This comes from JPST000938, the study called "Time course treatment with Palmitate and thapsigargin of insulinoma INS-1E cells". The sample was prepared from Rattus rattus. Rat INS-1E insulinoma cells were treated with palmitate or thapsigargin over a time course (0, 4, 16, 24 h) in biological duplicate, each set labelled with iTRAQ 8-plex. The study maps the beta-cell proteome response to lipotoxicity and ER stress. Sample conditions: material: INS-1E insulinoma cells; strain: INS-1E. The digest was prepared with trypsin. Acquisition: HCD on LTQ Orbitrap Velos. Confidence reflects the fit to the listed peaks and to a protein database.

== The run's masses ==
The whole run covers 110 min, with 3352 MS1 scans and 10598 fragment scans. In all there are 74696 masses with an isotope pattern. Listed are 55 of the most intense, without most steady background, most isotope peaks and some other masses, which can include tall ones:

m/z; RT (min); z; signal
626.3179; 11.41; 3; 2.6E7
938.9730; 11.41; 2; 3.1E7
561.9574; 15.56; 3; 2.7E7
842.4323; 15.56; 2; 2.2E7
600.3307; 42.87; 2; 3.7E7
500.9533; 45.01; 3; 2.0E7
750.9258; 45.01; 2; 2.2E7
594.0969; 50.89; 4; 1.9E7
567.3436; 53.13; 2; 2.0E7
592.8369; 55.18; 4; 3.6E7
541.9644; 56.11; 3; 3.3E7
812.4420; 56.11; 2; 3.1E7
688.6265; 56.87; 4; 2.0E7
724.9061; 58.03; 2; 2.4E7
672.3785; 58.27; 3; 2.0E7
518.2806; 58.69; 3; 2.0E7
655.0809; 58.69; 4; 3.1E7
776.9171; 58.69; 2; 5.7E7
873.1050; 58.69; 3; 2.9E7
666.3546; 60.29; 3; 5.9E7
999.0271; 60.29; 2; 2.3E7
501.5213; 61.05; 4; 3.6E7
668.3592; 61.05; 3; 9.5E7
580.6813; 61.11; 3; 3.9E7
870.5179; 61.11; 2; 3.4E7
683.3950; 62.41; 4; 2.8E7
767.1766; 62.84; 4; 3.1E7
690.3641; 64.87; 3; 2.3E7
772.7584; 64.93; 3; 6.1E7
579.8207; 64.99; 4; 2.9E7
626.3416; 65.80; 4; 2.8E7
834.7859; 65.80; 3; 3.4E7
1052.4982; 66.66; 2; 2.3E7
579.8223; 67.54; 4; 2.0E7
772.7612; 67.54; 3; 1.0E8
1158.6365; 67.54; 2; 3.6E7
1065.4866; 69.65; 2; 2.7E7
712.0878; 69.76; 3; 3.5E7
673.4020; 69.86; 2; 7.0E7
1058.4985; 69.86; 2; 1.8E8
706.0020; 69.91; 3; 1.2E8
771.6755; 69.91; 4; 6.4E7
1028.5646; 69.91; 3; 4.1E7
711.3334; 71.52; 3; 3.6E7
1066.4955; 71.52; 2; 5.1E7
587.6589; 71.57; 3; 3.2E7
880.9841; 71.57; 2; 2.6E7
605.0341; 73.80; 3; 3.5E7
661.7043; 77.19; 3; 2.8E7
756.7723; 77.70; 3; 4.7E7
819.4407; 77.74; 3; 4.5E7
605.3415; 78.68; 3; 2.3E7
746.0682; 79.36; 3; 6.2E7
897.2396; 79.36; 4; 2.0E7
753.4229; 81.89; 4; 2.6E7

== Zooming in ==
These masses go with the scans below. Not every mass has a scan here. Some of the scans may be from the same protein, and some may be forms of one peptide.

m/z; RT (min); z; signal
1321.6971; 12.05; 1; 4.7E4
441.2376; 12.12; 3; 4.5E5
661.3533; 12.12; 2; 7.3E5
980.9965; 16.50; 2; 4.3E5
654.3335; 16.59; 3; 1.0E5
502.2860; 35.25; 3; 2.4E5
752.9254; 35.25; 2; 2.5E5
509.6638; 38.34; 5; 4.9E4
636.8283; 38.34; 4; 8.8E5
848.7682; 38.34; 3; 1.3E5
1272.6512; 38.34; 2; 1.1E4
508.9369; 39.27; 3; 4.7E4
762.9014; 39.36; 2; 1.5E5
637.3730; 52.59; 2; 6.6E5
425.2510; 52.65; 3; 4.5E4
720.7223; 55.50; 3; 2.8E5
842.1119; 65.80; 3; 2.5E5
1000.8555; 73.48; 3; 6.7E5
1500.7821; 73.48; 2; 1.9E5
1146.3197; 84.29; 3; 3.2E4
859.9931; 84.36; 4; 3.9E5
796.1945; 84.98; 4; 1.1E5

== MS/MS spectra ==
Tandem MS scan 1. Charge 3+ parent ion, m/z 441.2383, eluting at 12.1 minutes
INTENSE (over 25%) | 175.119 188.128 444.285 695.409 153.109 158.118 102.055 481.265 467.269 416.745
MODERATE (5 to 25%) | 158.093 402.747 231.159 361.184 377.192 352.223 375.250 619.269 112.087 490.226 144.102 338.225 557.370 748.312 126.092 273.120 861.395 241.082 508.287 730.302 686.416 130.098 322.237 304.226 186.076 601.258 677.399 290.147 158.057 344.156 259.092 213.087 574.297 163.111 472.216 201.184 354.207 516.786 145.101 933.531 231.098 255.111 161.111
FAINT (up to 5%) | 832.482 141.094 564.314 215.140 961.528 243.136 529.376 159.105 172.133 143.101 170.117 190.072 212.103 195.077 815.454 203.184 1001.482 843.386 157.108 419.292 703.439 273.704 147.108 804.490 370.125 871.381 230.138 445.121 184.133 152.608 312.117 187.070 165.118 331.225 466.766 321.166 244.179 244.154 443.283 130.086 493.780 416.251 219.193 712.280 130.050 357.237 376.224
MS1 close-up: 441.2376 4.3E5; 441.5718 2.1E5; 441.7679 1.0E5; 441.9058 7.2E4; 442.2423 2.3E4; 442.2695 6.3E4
Candidate peptides:
- [+304.2054]-RLEEEADR - 99%
From: Cullin-4A (Cul4a, B2RYJ3, Rattus norvegicus)
Fragment assignments: 102.06 (imm(E)) | 112.09 (imm(R-NH3)) | 157.11 (y1-H2O) | 158.09 (y1-NH3) | 175.12 (y1) | 231.16 (b1++) | 273.12 (y2-NH3) | 290.15 (y2) | 344.16 (y3-NH3) | 352.22 (b3++) | 361.18 (y3) | 416.75 (b4++) | 472.22 (y4-H2O) | 481.27 (b5++) | 490.23 (y4) | 516.79 (b6++) | 557.37 (b2-NH3) | 574.30 (b7++) | 601.26 (y5-H2O) | 619.27 (y5) | 686.42 (b3-NH3) | 703.44 (b3) | 730.30 (y6-H2O) | 748.31 (y6) | 804.49 (a4) | 815.45 (b4-NH3) | 832.48 (b4) | 843.39 (y7-H2O) | 861.40 (y7) | 933.53 (a5) | 961.53 (b5)

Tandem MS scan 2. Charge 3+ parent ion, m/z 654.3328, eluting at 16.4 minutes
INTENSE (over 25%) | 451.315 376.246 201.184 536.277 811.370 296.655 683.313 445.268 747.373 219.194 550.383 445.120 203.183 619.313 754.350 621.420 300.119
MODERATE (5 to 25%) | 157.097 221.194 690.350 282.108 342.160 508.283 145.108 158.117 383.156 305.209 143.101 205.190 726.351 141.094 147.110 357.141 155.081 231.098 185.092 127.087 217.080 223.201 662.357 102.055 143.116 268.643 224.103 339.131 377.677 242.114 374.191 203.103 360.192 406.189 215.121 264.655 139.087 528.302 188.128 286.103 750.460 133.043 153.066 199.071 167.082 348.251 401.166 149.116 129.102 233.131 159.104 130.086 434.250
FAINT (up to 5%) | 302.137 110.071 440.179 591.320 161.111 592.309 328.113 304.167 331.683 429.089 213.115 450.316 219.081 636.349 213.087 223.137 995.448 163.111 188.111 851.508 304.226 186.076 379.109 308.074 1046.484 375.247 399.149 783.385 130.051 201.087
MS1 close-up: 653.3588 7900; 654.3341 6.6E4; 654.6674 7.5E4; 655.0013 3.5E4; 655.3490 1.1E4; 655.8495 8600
Candidate peptides:
- [+304.2054]-AC[+57.0215]M[+15.9949]AGPSDTEAVK[+304.2054] - 99%
From: Kinectin 1 (Ktn1, A0A8I6A4W2, Rattus norvegicus)
Fragment assignments: 102.06 (imm(E)) | 133.04 (imm(C(cam))) | 224.10 (internal-GPS-H2O) | 242.11 (internal-GPS) | 282.11 (internal-PSD-H2O) | 300.12 (internal-PSD) | 302.14 (internal-TEA) | 305.21 (whole tag) | 348.25 (a1) | 357.14 (internal-GPSD) | 376.25 (b1) | 379.11 (internal-C[+57.0215]M[+15.9949]A) | 401.17 (internal-PSDT) | 451.32 (y1) | 508.28 (a2) | 536.28 (b2) | 550.38 (y2) | 619.31 (b3-CH4SO) | 621.42 (y3) | 683.31 (b3) | 690.35 (b4-CH4SO) | 726.35 (a4) | 747.37 (b5-CH4SO) | 750.46 (y4) | 754.35 (b4) | 783.39 (a5) | 811.37 (b5) | 851.51 (y5) | 995.45 (b7) | 1046.48 (b8-CH4SO)

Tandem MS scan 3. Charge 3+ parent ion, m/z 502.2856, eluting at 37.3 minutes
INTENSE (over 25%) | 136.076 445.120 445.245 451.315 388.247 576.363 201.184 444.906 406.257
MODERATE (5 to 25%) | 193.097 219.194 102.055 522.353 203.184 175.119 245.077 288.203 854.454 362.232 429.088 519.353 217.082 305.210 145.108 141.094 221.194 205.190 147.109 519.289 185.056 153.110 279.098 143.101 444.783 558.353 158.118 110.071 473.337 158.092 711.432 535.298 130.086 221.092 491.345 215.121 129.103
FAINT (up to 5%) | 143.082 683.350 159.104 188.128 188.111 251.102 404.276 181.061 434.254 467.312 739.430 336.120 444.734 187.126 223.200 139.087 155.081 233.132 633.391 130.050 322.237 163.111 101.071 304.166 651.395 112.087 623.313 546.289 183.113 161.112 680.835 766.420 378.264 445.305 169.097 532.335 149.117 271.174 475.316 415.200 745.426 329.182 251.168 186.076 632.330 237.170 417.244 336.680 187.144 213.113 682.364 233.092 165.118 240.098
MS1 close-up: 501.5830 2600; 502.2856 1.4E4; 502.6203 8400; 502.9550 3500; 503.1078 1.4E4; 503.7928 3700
Candidate peptides:
- [+304.2054]-TLGYDEAK[+304.2054] - 99%
From: Espin (Espn, Q63618, Rattus norvegicus)
Fragment assignments: 102.06 (imm(E)) | 136.08 (imm(Y)) | 305.21 (whole tag) | 336.12 (internal-GYD) | 378.26 (a1) | 406.26 (b1) | 451.32 (y1) | 491.35 (a2) | 522.35 (y2) | 558.35 (b3-H2O) | 576.36 (b3) | 633.39 (y3-H2O) | 651.40 (y3) | 711.43 (a4) | 739.43 (b4) | 766.42 (y4) | 854.45 (b5)

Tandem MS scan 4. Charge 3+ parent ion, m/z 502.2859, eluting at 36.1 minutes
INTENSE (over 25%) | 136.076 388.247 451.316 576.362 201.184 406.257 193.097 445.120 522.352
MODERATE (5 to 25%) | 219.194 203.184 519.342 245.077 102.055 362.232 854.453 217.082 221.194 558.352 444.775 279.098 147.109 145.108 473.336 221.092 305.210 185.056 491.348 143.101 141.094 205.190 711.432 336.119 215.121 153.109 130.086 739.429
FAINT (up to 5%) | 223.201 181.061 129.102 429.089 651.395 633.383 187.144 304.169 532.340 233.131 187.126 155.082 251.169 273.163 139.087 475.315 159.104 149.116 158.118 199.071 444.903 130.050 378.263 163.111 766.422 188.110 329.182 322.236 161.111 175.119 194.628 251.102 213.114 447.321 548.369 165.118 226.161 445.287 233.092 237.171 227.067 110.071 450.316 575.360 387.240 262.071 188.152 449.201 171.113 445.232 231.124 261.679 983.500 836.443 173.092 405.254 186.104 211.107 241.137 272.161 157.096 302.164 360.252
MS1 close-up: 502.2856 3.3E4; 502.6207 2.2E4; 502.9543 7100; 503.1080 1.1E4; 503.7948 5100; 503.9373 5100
Same precursor as scan 3. Recurring here: scan 3's b1, b3, b4, b5, y1, y2, y3 and y4.
Candidate peptides:
- [+304.2054]-TLGYDEAK[+304.2054] - 99%
From: Espin (Espn, Q63618, Rattus norvegicus)
Fragment assignments: 102.06 (imm(E)) | 136.08 (imm(Y)) | 226.16 (y1++) | 261.68 (y2++) | 305.21 (whole tag) | 336.12 (internal-GYD) | 378.26 (a1) | 406.26 (b1) | 449.20 (internal-LGYD) | 451.32 (y1) | 491.35 (a2) | 519.34 (b2) | 522.35 (y2) | 548.37 (a3) | 558.35 (b3-H2O) | 576.36 (b3) | 633.38 (y3-H2O) | 651.40 (y3) | 711.43 (a4) | 739.43 (b4) | 766.42 (y4) | 836.44 (b5-H2O) | 854.45 (b5) | 983.50 (b6)

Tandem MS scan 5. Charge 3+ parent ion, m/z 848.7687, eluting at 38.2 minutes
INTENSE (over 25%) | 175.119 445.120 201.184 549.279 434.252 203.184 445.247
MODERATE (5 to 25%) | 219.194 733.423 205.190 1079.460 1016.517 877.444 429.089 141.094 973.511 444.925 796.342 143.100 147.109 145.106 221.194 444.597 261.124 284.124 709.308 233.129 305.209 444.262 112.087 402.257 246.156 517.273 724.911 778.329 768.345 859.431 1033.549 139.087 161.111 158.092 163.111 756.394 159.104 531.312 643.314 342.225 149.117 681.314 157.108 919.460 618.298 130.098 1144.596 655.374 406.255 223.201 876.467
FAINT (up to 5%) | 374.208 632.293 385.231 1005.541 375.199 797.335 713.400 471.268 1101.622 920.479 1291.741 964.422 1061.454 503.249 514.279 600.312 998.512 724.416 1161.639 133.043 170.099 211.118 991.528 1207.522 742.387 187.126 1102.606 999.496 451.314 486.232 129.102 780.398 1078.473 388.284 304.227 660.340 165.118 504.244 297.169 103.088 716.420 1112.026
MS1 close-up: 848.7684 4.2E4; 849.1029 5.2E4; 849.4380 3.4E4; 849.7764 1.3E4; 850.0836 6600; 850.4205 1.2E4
Candidate peptides:
- [+304.2054]-EDC[+57.0215]SPADK[+304.2054]PYIEEARR - 99%
From: Carboxymethylenebutenolidase homolog (Cmbl, Q7TP52, Rattus norvegicus)
Fragment assignments: 112.09 (imm(R-NH3)) | 133.04 (imm(C(cam))) | 157.11 (y1-H2O) | 158.09 (y1-NH3) | 175.12 (y1) | 284.12 (internal-PAD) | 305.21 (whole tag) | 374.21 (internal-PYI) | 385.23 (y3-NH3) | 402.26 (y3) | 406.26 (a1) | 434.25 (b1) | 486.23 (internal-EEAR) | 503.25 (internal-PYIE) | 504.24 (internal-PYIE iso1) | 514.28 (y4-NH3) | 517.27 (y8++) | 549.28 (b2) | 632.29 (internal-PYIEE) | 643.31 (y5-NH3) | 660.34 (y5) | 681.31 (a3) | 709.31 (b3) | 716.42 (internal-PADK[+304.2054]) | 724.42 (y9-H2O++) | 724.91 (y9-NH3++) | 733.42 (y9++) | 756.39 (b8++) | 768.35 (a4) | 778.33 (b4-H2O) | 796.34 (b4) | 797.34 (b4 iso1) | 877.44 (b10-H2O++) | 919.46 (y7-NH3) | 920.48 (y7-NH3 iso1) | 964.42 (b6) | 998.51 (y14++) | 1016.52 (y8-NH3) | 1033.55 (y8) | 1061.45 (b7-H2O) | 1079.46 (b7)

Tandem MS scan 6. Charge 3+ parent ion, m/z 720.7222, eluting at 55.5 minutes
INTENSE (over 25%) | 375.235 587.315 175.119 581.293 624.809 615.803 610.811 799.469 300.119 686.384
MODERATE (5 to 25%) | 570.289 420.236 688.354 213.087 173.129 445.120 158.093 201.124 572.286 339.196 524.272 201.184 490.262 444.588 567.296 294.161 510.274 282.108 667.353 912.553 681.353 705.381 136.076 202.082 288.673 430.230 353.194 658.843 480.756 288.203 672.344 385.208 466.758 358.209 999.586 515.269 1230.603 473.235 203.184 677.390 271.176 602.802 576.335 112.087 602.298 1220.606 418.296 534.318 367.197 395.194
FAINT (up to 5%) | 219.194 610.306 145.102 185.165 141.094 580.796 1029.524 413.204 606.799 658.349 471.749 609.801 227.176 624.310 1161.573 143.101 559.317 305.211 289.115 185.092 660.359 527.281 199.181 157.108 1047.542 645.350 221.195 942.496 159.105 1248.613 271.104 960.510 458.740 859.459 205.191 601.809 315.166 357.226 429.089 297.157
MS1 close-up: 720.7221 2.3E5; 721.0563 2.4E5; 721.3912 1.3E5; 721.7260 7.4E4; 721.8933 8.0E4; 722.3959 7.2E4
Candidate peptides:
- [+304.2054]-DREPGTSNSLLVPDSLR - 99%
From: TLE family member 1, transcriptional corepressor (Tle1, A0A8I6AT29, Rattus norvegicus)
Fragment assignments: 112.09 (imm(R-NH3)) | 157.11 (y1-H2O) | 158.09 (y1-NH3) | 173.13 (internal-SL-CO) | 175.12 (y1) | 185.09 (internal-PD-CO) | 199.18 (internal-LL-CO) | 201.12 (internal-SL) | 202.08 (internal-SN) | 213.09 (internal-PD) | 227.18 (internal-LL) | 271.10 (internal-SNS-H2O) | 271.18 (y2-NH3) | 282.11 (internal-PDS-H2O) | 288.20 (y2) | 288.67 (b2++) | 289.12 (internal-SNS) | 294.16 (y5++) | 297.16 (internal-NSL-H2O) | 300.12 (internal-PDS) | 305.21 (whole tag) | 315.17 (internal-NSL) | 353.19 (b3++) | 357.23 (y3-H2O) | 358.21 (y3-NH3) | 375.24 (y3) | 413.20 (internal-PDSL) | 420.24 (b1) | 430.23 (b5++) | 471.75 (b6-H2O++) | 473.24 (y4-NH3) | 480.76 (b6++) | 490.26 (y4) | 515.27 (b7-H2O++) | 524.27 (b7++) | 559.32 (b2-NH3) | 570.29 (y5-NH3) | 572.29 (b8-H2O++) | 576.34 (b2) | 581.29 (b8++) | 587.32 (y5) | 615.80 (b9-H2O++) | 624.81 (b9++) | 672.34 (b10-H2O++) | 677.39 (a3) | 681.35 (b10++) | 686.38 (y6) | 688.35 (b3-NH3) | 705.38 (b3) | 799.47 (y7) | 859.46 (b5) | 912.55 (y8) | 942.50 (b6-H2O) | 960.51 (b6) | 999.59 (y9) | 1029.52 (b7-H2O) | 1047.54 (b7) | 1161.57 (b8) | 1220.61 (a9) | 1230.60 (b9-H2O) | 1248.61 (b9)

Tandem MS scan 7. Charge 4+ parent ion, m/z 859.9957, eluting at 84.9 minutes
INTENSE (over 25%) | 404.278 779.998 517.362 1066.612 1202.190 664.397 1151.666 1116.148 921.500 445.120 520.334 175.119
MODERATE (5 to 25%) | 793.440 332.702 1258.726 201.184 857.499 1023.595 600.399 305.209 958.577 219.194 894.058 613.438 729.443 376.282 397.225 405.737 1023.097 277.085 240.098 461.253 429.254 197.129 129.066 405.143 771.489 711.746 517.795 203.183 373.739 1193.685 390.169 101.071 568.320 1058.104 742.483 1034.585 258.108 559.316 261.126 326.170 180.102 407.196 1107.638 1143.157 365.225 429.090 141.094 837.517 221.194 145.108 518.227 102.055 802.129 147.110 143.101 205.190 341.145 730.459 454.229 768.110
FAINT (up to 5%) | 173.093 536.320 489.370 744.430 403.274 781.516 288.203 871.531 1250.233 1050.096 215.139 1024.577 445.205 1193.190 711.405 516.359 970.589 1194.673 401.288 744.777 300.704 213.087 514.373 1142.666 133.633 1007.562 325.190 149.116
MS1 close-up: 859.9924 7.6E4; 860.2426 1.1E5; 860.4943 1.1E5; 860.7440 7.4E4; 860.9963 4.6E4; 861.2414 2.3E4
Candidate peptides:
- [+304.2054]-VLM[+15.9949]EQLTAVSEELDVRK[+304.2054]EEVLILR - 99%
From: Unconventional myosin-Va (Myo5a, Q9QYF3, Rattus norvegicus)
Fragment assignments: 101.07 (imm(Q)) | 102.06 (imm(E)) | 173.09 (internal-TA) | 175.12 (y1) | 197.13 (internal-LT-H2O) | 215.14 (internal-LT) | 240.10 (internal-EQ-H2O) | 258.11 (internal-EQ) | 261.13 (internal-LM[+15.9949]) | 277.09 (internal-M[+15.9949]E) | 288.20 (y2) | 305.21 (whole tag) | 376.28 (a1) | 390.17 (internal-LM[+15.9949]E) | 401.29 (y3) | 404.28 (b1) | 405.14 (internal-M[+15.9949]EQ) | 489.37 (a2) | 514.37 (y4) | 517.36 (b2) | 518.23 (internal-LM[+15.9949]EQ) | 520.33 (y10+++) | 600.40 (b3-CH4SO) | 613.44 (y5) | 664.40 (b3) | 711.41 (y15+++) | 711.75 (y15+++ iso1) | 729.44 (b4-CH4SO) | 730.46 (y9++) | 742.48 (y6) | 744.43 (y16+++) | 744.78 (y16+++ iso1) | 768.11 (y17+++) | 771.49 (y10-NH3++) | 780.00 (y10++) | 793.44 (b4) | 837.52 (y11++) | 857.50 (b5-CH4SO) | 871.53 (y7) | 894.06 (y12++) | 921.50 (b5) | 958.58 (y13++) | 970.59 (b6-CH4SO) | 1023.10 (y14++) | 1023.60 (y14++ iso1) | 1034.59 (b6) | 1058.10 (y15-NH3++) | 1066.61 (y15++) | 1107.64 (y16-NH3++) | 1116.15 (y16++) | 1142.67 (y17-H2O++) | 1143.16 (y17-NH3++) | 1151.67 (y17++) | 1193.19 (y18-H2O++) | 1193.69 (y18-NH3++) | 1202.19 (y18++) | 1250.23 (y19-NH3++) | 1258.73 (y19++)

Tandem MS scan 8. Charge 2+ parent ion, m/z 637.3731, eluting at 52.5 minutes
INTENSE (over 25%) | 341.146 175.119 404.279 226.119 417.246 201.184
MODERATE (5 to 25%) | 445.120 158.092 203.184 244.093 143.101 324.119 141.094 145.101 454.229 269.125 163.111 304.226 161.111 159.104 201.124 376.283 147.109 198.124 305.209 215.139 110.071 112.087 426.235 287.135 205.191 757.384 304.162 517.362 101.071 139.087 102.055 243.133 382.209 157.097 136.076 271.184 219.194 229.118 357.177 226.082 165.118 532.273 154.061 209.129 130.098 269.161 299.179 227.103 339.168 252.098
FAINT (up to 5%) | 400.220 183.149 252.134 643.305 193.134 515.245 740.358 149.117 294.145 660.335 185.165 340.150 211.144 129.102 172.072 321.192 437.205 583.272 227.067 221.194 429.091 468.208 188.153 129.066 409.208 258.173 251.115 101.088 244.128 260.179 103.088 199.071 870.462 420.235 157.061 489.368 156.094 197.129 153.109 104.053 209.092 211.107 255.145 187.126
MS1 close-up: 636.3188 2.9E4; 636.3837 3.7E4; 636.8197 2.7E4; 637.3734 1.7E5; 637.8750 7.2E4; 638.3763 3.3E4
Candidate peptides:
- [+304.2054]-VLPQDLER - 99%
From: Surfeit 6 (Surf6, Q5BJZ4, Rattus norvegicus)
Fragment assignments: 101.07 (imm(Q)) | 102.06 (imm(E)) | 112.09 (imm(R-NH3)) | 158.09 (y1-NH3) | 175.12 (y1) | 287.14 (y2-NH3) | 304.16 (y2) | 305.21 (whole tag) | 341.15 (internal-PQD) | 357.18 (internal-QDL) | 376.28 (a1) | 400.22 (y3-NH3) | 404.28 (b1) | 417.25 (y3) | 454.23 (internal-LPQD) | 489.37 (a2) | 515.25 (y4-NH3) | 517.36 (b2) | 532.27 (y4) | 583.27 (internal-PQDLE) | 643.31 (y5-NH3) | 660.34 (y5) | 740.36 (y6-NH3) | 757.38 (y6) | 870.46 (y7)

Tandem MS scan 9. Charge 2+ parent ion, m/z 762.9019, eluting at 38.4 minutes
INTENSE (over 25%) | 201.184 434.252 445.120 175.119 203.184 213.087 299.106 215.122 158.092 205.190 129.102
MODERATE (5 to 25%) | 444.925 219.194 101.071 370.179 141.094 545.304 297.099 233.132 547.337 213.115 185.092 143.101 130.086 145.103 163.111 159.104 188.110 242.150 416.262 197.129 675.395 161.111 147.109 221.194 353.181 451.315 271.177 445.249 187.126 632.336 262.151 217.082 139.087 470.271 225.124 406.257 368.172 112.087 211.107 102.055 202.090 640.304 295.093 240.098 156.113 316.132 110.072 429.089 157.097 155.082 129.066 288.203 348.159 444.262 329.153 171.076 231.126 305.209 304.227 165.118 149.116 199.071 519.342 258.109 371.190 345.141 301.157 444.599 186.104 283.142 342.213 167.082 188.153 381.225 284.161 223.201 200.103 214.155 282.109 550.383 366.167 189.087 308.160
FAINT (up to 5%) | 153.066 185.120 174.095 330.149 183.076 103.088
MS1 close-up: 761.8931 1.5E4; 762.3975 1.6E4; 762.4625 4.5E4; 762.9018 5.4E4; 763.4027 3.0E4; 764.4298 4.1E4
Candidate peptides:
- [+304.2054]-ELQAM[+15.9949]SEQLR - 99%
From: RAN binding protein 9 (Ranbp9, A0A8I5Y176, Rattus norvegicus)
Fragment assignments: 101.07 (imm(Q)) | 102.06 (imm(E)) | 112.09 (imm(R-NH3)) | 158.09 (y1-NH3) | 175.12 (y1) | 271.18 (y2-NH3) | 288.20 (y2) | 305.21 (whole tag) | 308.16 (y5-NH3++) | 406.26 (a1) | 416.26 (y3) | 434.25 (b1) | 519.34 (a2) | 545.30 (y4) | 547.34 (b2) | 632.34 (y5) | 675.40 (b3)

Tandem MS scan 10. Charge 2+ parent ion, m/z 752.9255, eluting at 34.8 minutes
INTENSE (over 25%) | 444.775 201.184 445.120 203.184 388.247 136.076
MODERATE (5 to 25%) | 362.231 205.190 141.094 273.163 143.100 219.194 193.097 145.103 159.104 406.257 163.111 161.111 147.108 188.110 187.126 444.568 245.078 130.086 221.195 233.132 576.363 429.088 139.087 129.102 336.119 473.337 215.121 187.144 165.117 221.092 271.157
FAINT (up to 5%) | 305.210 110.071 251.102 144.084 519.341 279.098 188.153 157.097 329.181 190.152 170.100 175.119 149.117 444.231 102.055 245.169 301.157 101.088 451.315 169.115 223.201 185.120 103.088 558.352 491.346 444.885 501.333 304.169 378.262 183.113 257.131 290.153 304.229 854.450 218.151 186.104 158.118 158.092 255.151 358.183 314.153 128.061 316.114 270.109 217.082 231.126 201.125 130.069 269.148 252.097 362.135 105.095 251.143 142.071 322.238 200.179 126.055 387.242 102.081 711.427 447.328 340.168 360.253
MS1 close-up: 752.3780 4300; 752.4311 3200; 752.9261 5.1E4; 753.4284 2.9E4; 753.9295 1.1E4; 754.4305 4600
The same neutral mass as scan 4, in a different charge state. Recurring here: scan 4's b1, b2, b3, b5 and y1.
Candidate peptides:
- [+304.2054]-TLGYDEAK[+304.2054] - 90%
From: Espin (Espn, Q63618, Rattus norvegicus)
Fragment assignments: 102.06 (imm(E)) | 136.08 (imm(Y)) | 305.21 (whole tag) | 378.26 (a1) | 406.26 (b1) | 451.32 (y1) | 491.35 (a2) | 501.33 (b2-H2O) | 519.34 (b2) | 558.35 (b3-H2O) | 576.36 (b3) | 854.45 (b5)

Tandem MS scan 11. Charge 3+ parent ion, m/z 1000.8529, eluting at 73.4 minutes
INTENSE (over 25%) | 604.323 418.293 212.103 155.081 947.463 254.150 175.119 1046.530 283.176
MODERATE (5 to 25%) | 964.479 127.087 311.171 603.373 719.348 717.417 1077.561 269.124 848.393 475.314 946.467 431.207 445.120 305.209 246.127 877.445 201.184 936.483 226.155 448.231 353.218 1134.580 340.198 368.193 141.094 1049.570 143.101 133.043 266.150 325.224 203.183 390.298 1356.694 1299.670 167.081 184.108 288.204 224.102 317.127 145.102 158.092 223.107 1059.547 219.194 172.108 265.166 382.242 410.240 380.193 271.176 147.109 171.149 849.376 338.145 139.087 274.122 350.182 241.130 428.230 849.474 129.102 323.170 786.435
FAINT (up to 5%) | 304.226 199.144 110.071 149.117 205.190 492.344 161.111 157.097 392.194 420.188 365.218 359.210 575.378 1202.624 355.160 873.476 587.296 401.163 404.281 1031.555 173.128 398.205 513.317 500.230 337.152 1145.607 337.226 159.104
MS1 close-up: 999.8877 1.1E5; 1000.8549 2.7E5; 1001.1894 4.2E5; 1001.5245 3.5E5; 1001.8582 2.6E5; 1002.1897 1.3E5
Candidate peptides:
- [+304.2054]-IGQNC[+57.0215]SIGPNVSLGPGVVVEDGVC[+57.0215]IR - 99%
From: Mannose-1-phosphate guanylyltransferase catalytic subunit beta (Gmppb, A6I329, Rattus norvegicus)
Fragment assignments: 127.09 (internal-GP-CO) | 129.10 (internal-GV-CO) | 133.04 (imm(C(cam))) | 155.08 (internal-GP) | 157.10 (internal-GV) | 158.09 (y1-NH3) | 171.15 (internal-VV-CO) | 175.12 (y1) | 184.11 (internal-PN-CO) | 199.14 (internal-VV) | 212.10 (internal-PN) | 246.13 (internal-C[+57.0215]I-CO) | 254.15 (internal-PGV) | 269.12 (internal-GPN) | 271.18 (y2-NH3) | 274.12 (internal-C[+57.0215]I) | 288.20 (y2) | 305.21 (whole tag) | 311.17 (internal-PNV) | 317.13 (internal-GVC[+57.0215]) | 353.22 (internal-PGVV) | 368.19 (internal-GPNV) | 390.30 (a1) | 398.21 (internal-PNVS) | 401.16 (internal-VEDG) | 418.29 (b1) | 431.21 (y3-NH3) | 448.23 (y3) | 475.31 (b2) | 575.38 (a3) | 587.30 (y5-NH3) | 603.37 (b3) | 604.32 (y5) | 717.42 (b4) | 719.35 (y6) | 848.39 (y7) | 877.45 (b5) | 936.48 (a6) | 946.47 (b6-H2O) | 947.46 (y8) | 964.48 (b6) | 1046.53 (y9) | 1049.57 (a7) | 1059.55 (b7-H2O) | 1077.56 (b7) | 1134.58 (b8) | 1145.61 (y10) | 1202.62 (y11) | 1299.67 (y12) | 1356.69 (y13)

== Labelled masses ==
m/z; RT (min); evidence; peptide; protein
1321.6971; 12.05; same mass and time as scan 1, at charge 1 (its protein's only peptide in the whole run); [+304.2054]-RLEEEADR; Cul4a (rests on one peptide)
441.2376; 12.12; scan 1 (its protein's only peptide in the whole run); [+304.2054]-RLEEEADR; Cul4a (rests on one peptide)
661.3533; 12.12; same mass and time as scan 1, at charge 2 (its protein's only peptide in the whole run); [+304.2054]-RLEEEADR; Cul4a (rests on one peptide)
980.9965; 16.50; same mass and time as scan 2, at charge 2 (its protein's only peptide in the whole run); [+304.2054]-AC[+57.0215]M[+15.9949]AGPSDTEAVK[+304.2054]; Ktn1 (rests on one peptide)
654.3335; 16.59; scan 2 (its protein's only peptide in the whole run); [+304.2054]-AC[+57.0215]M[+15.9949]AGPSDTEAVK[+304.2054]; Ktn1 (rests on one peptide)
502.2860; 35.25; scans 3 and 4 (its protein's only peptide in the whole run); [+304.2054]-TLGYDEAK[+304.2054]; Espn (rests on one peptide)
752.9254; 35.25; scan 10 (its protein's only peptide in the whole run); [+304.2054]-TLGYDEAK[+304.2054]; Espn (rests on one peptide)
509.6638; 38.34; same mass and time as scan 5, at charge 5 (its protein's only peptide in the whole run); [+304.2054]-EDC[+57.0215]SPADK[+304.2054]PYIEEARR; Cmbl (rests on one peptide)
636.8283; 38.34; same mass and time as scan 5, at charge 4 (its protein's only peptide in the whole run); [+304.2054]-EDC[+57.0215]SPADK[+304.2054]PYIEEARR; Cmbl (rests on one peptide)
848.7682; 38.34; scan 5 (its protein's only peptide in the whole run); [+304.2054]-EDC[+57.0215]SPADK[+304.2054]PYIEEARR; Cmbl (rests on one peptide)
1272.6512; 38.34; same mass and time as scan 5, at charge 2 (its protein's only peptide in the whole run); [+304.2054]-EDC[+57.0215]SPADK[+304.2054]PYIEEARR; Cmbl (rests on one peptide)
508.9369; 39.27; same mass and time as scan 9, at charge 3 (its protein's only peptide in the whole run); [+304.2054]-ELQAM[+15.9949]SEQLR; Ranbp9 (rests on one peptide)
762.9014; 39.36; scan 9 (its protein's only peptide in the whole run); [+304.2054]-ELQAM[+15.9949]SEQLR; Ranbp9 (rests on one peptide)
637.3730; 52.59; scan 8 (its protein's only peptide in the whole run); [+304.2054]-VLPQDLER; Surf6 (rests on one peptide)
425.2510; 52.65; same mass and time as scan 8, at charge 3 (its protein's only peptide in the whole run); [+304.2054]-VLPQDLER; Surf6 (rests on one peptide)
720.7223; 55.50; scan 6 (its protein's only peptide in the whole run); [+304.2054]-DREPGTSNSLLVPDSLR; Tle1 (rests on one peptide)
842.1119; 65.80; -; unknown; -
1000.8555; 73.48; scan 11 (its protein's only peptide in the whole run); [+304.2054]-IGQNC[+57.0215]SIGPNVSLGPGVVVEDGVC[+57.0215]IR; Gmppb (rests on one peptide)
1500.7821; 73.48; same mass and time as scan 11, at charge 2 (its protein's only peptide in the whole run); [+304.2054]-IGQNC[+57.0215]SIGPNVSLGPGVVVEDGVC[+57.0215]IR; Gmppb (rests on one peptide)
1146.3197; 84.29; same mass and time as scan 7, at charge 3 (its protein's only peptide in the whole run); [+304.2054]-VLM[+15.9949]EQLTAVSEELDVRK[+304.2054]EEVLILR; Myo5a (rests on one peptide)
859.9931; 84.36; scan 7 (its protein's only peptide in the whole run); [+304.2054]-VLM[+15.9949]EQLTAVSEELDVRK[+304.2054]EEVLILR; Myo5a (rests on one peptide)
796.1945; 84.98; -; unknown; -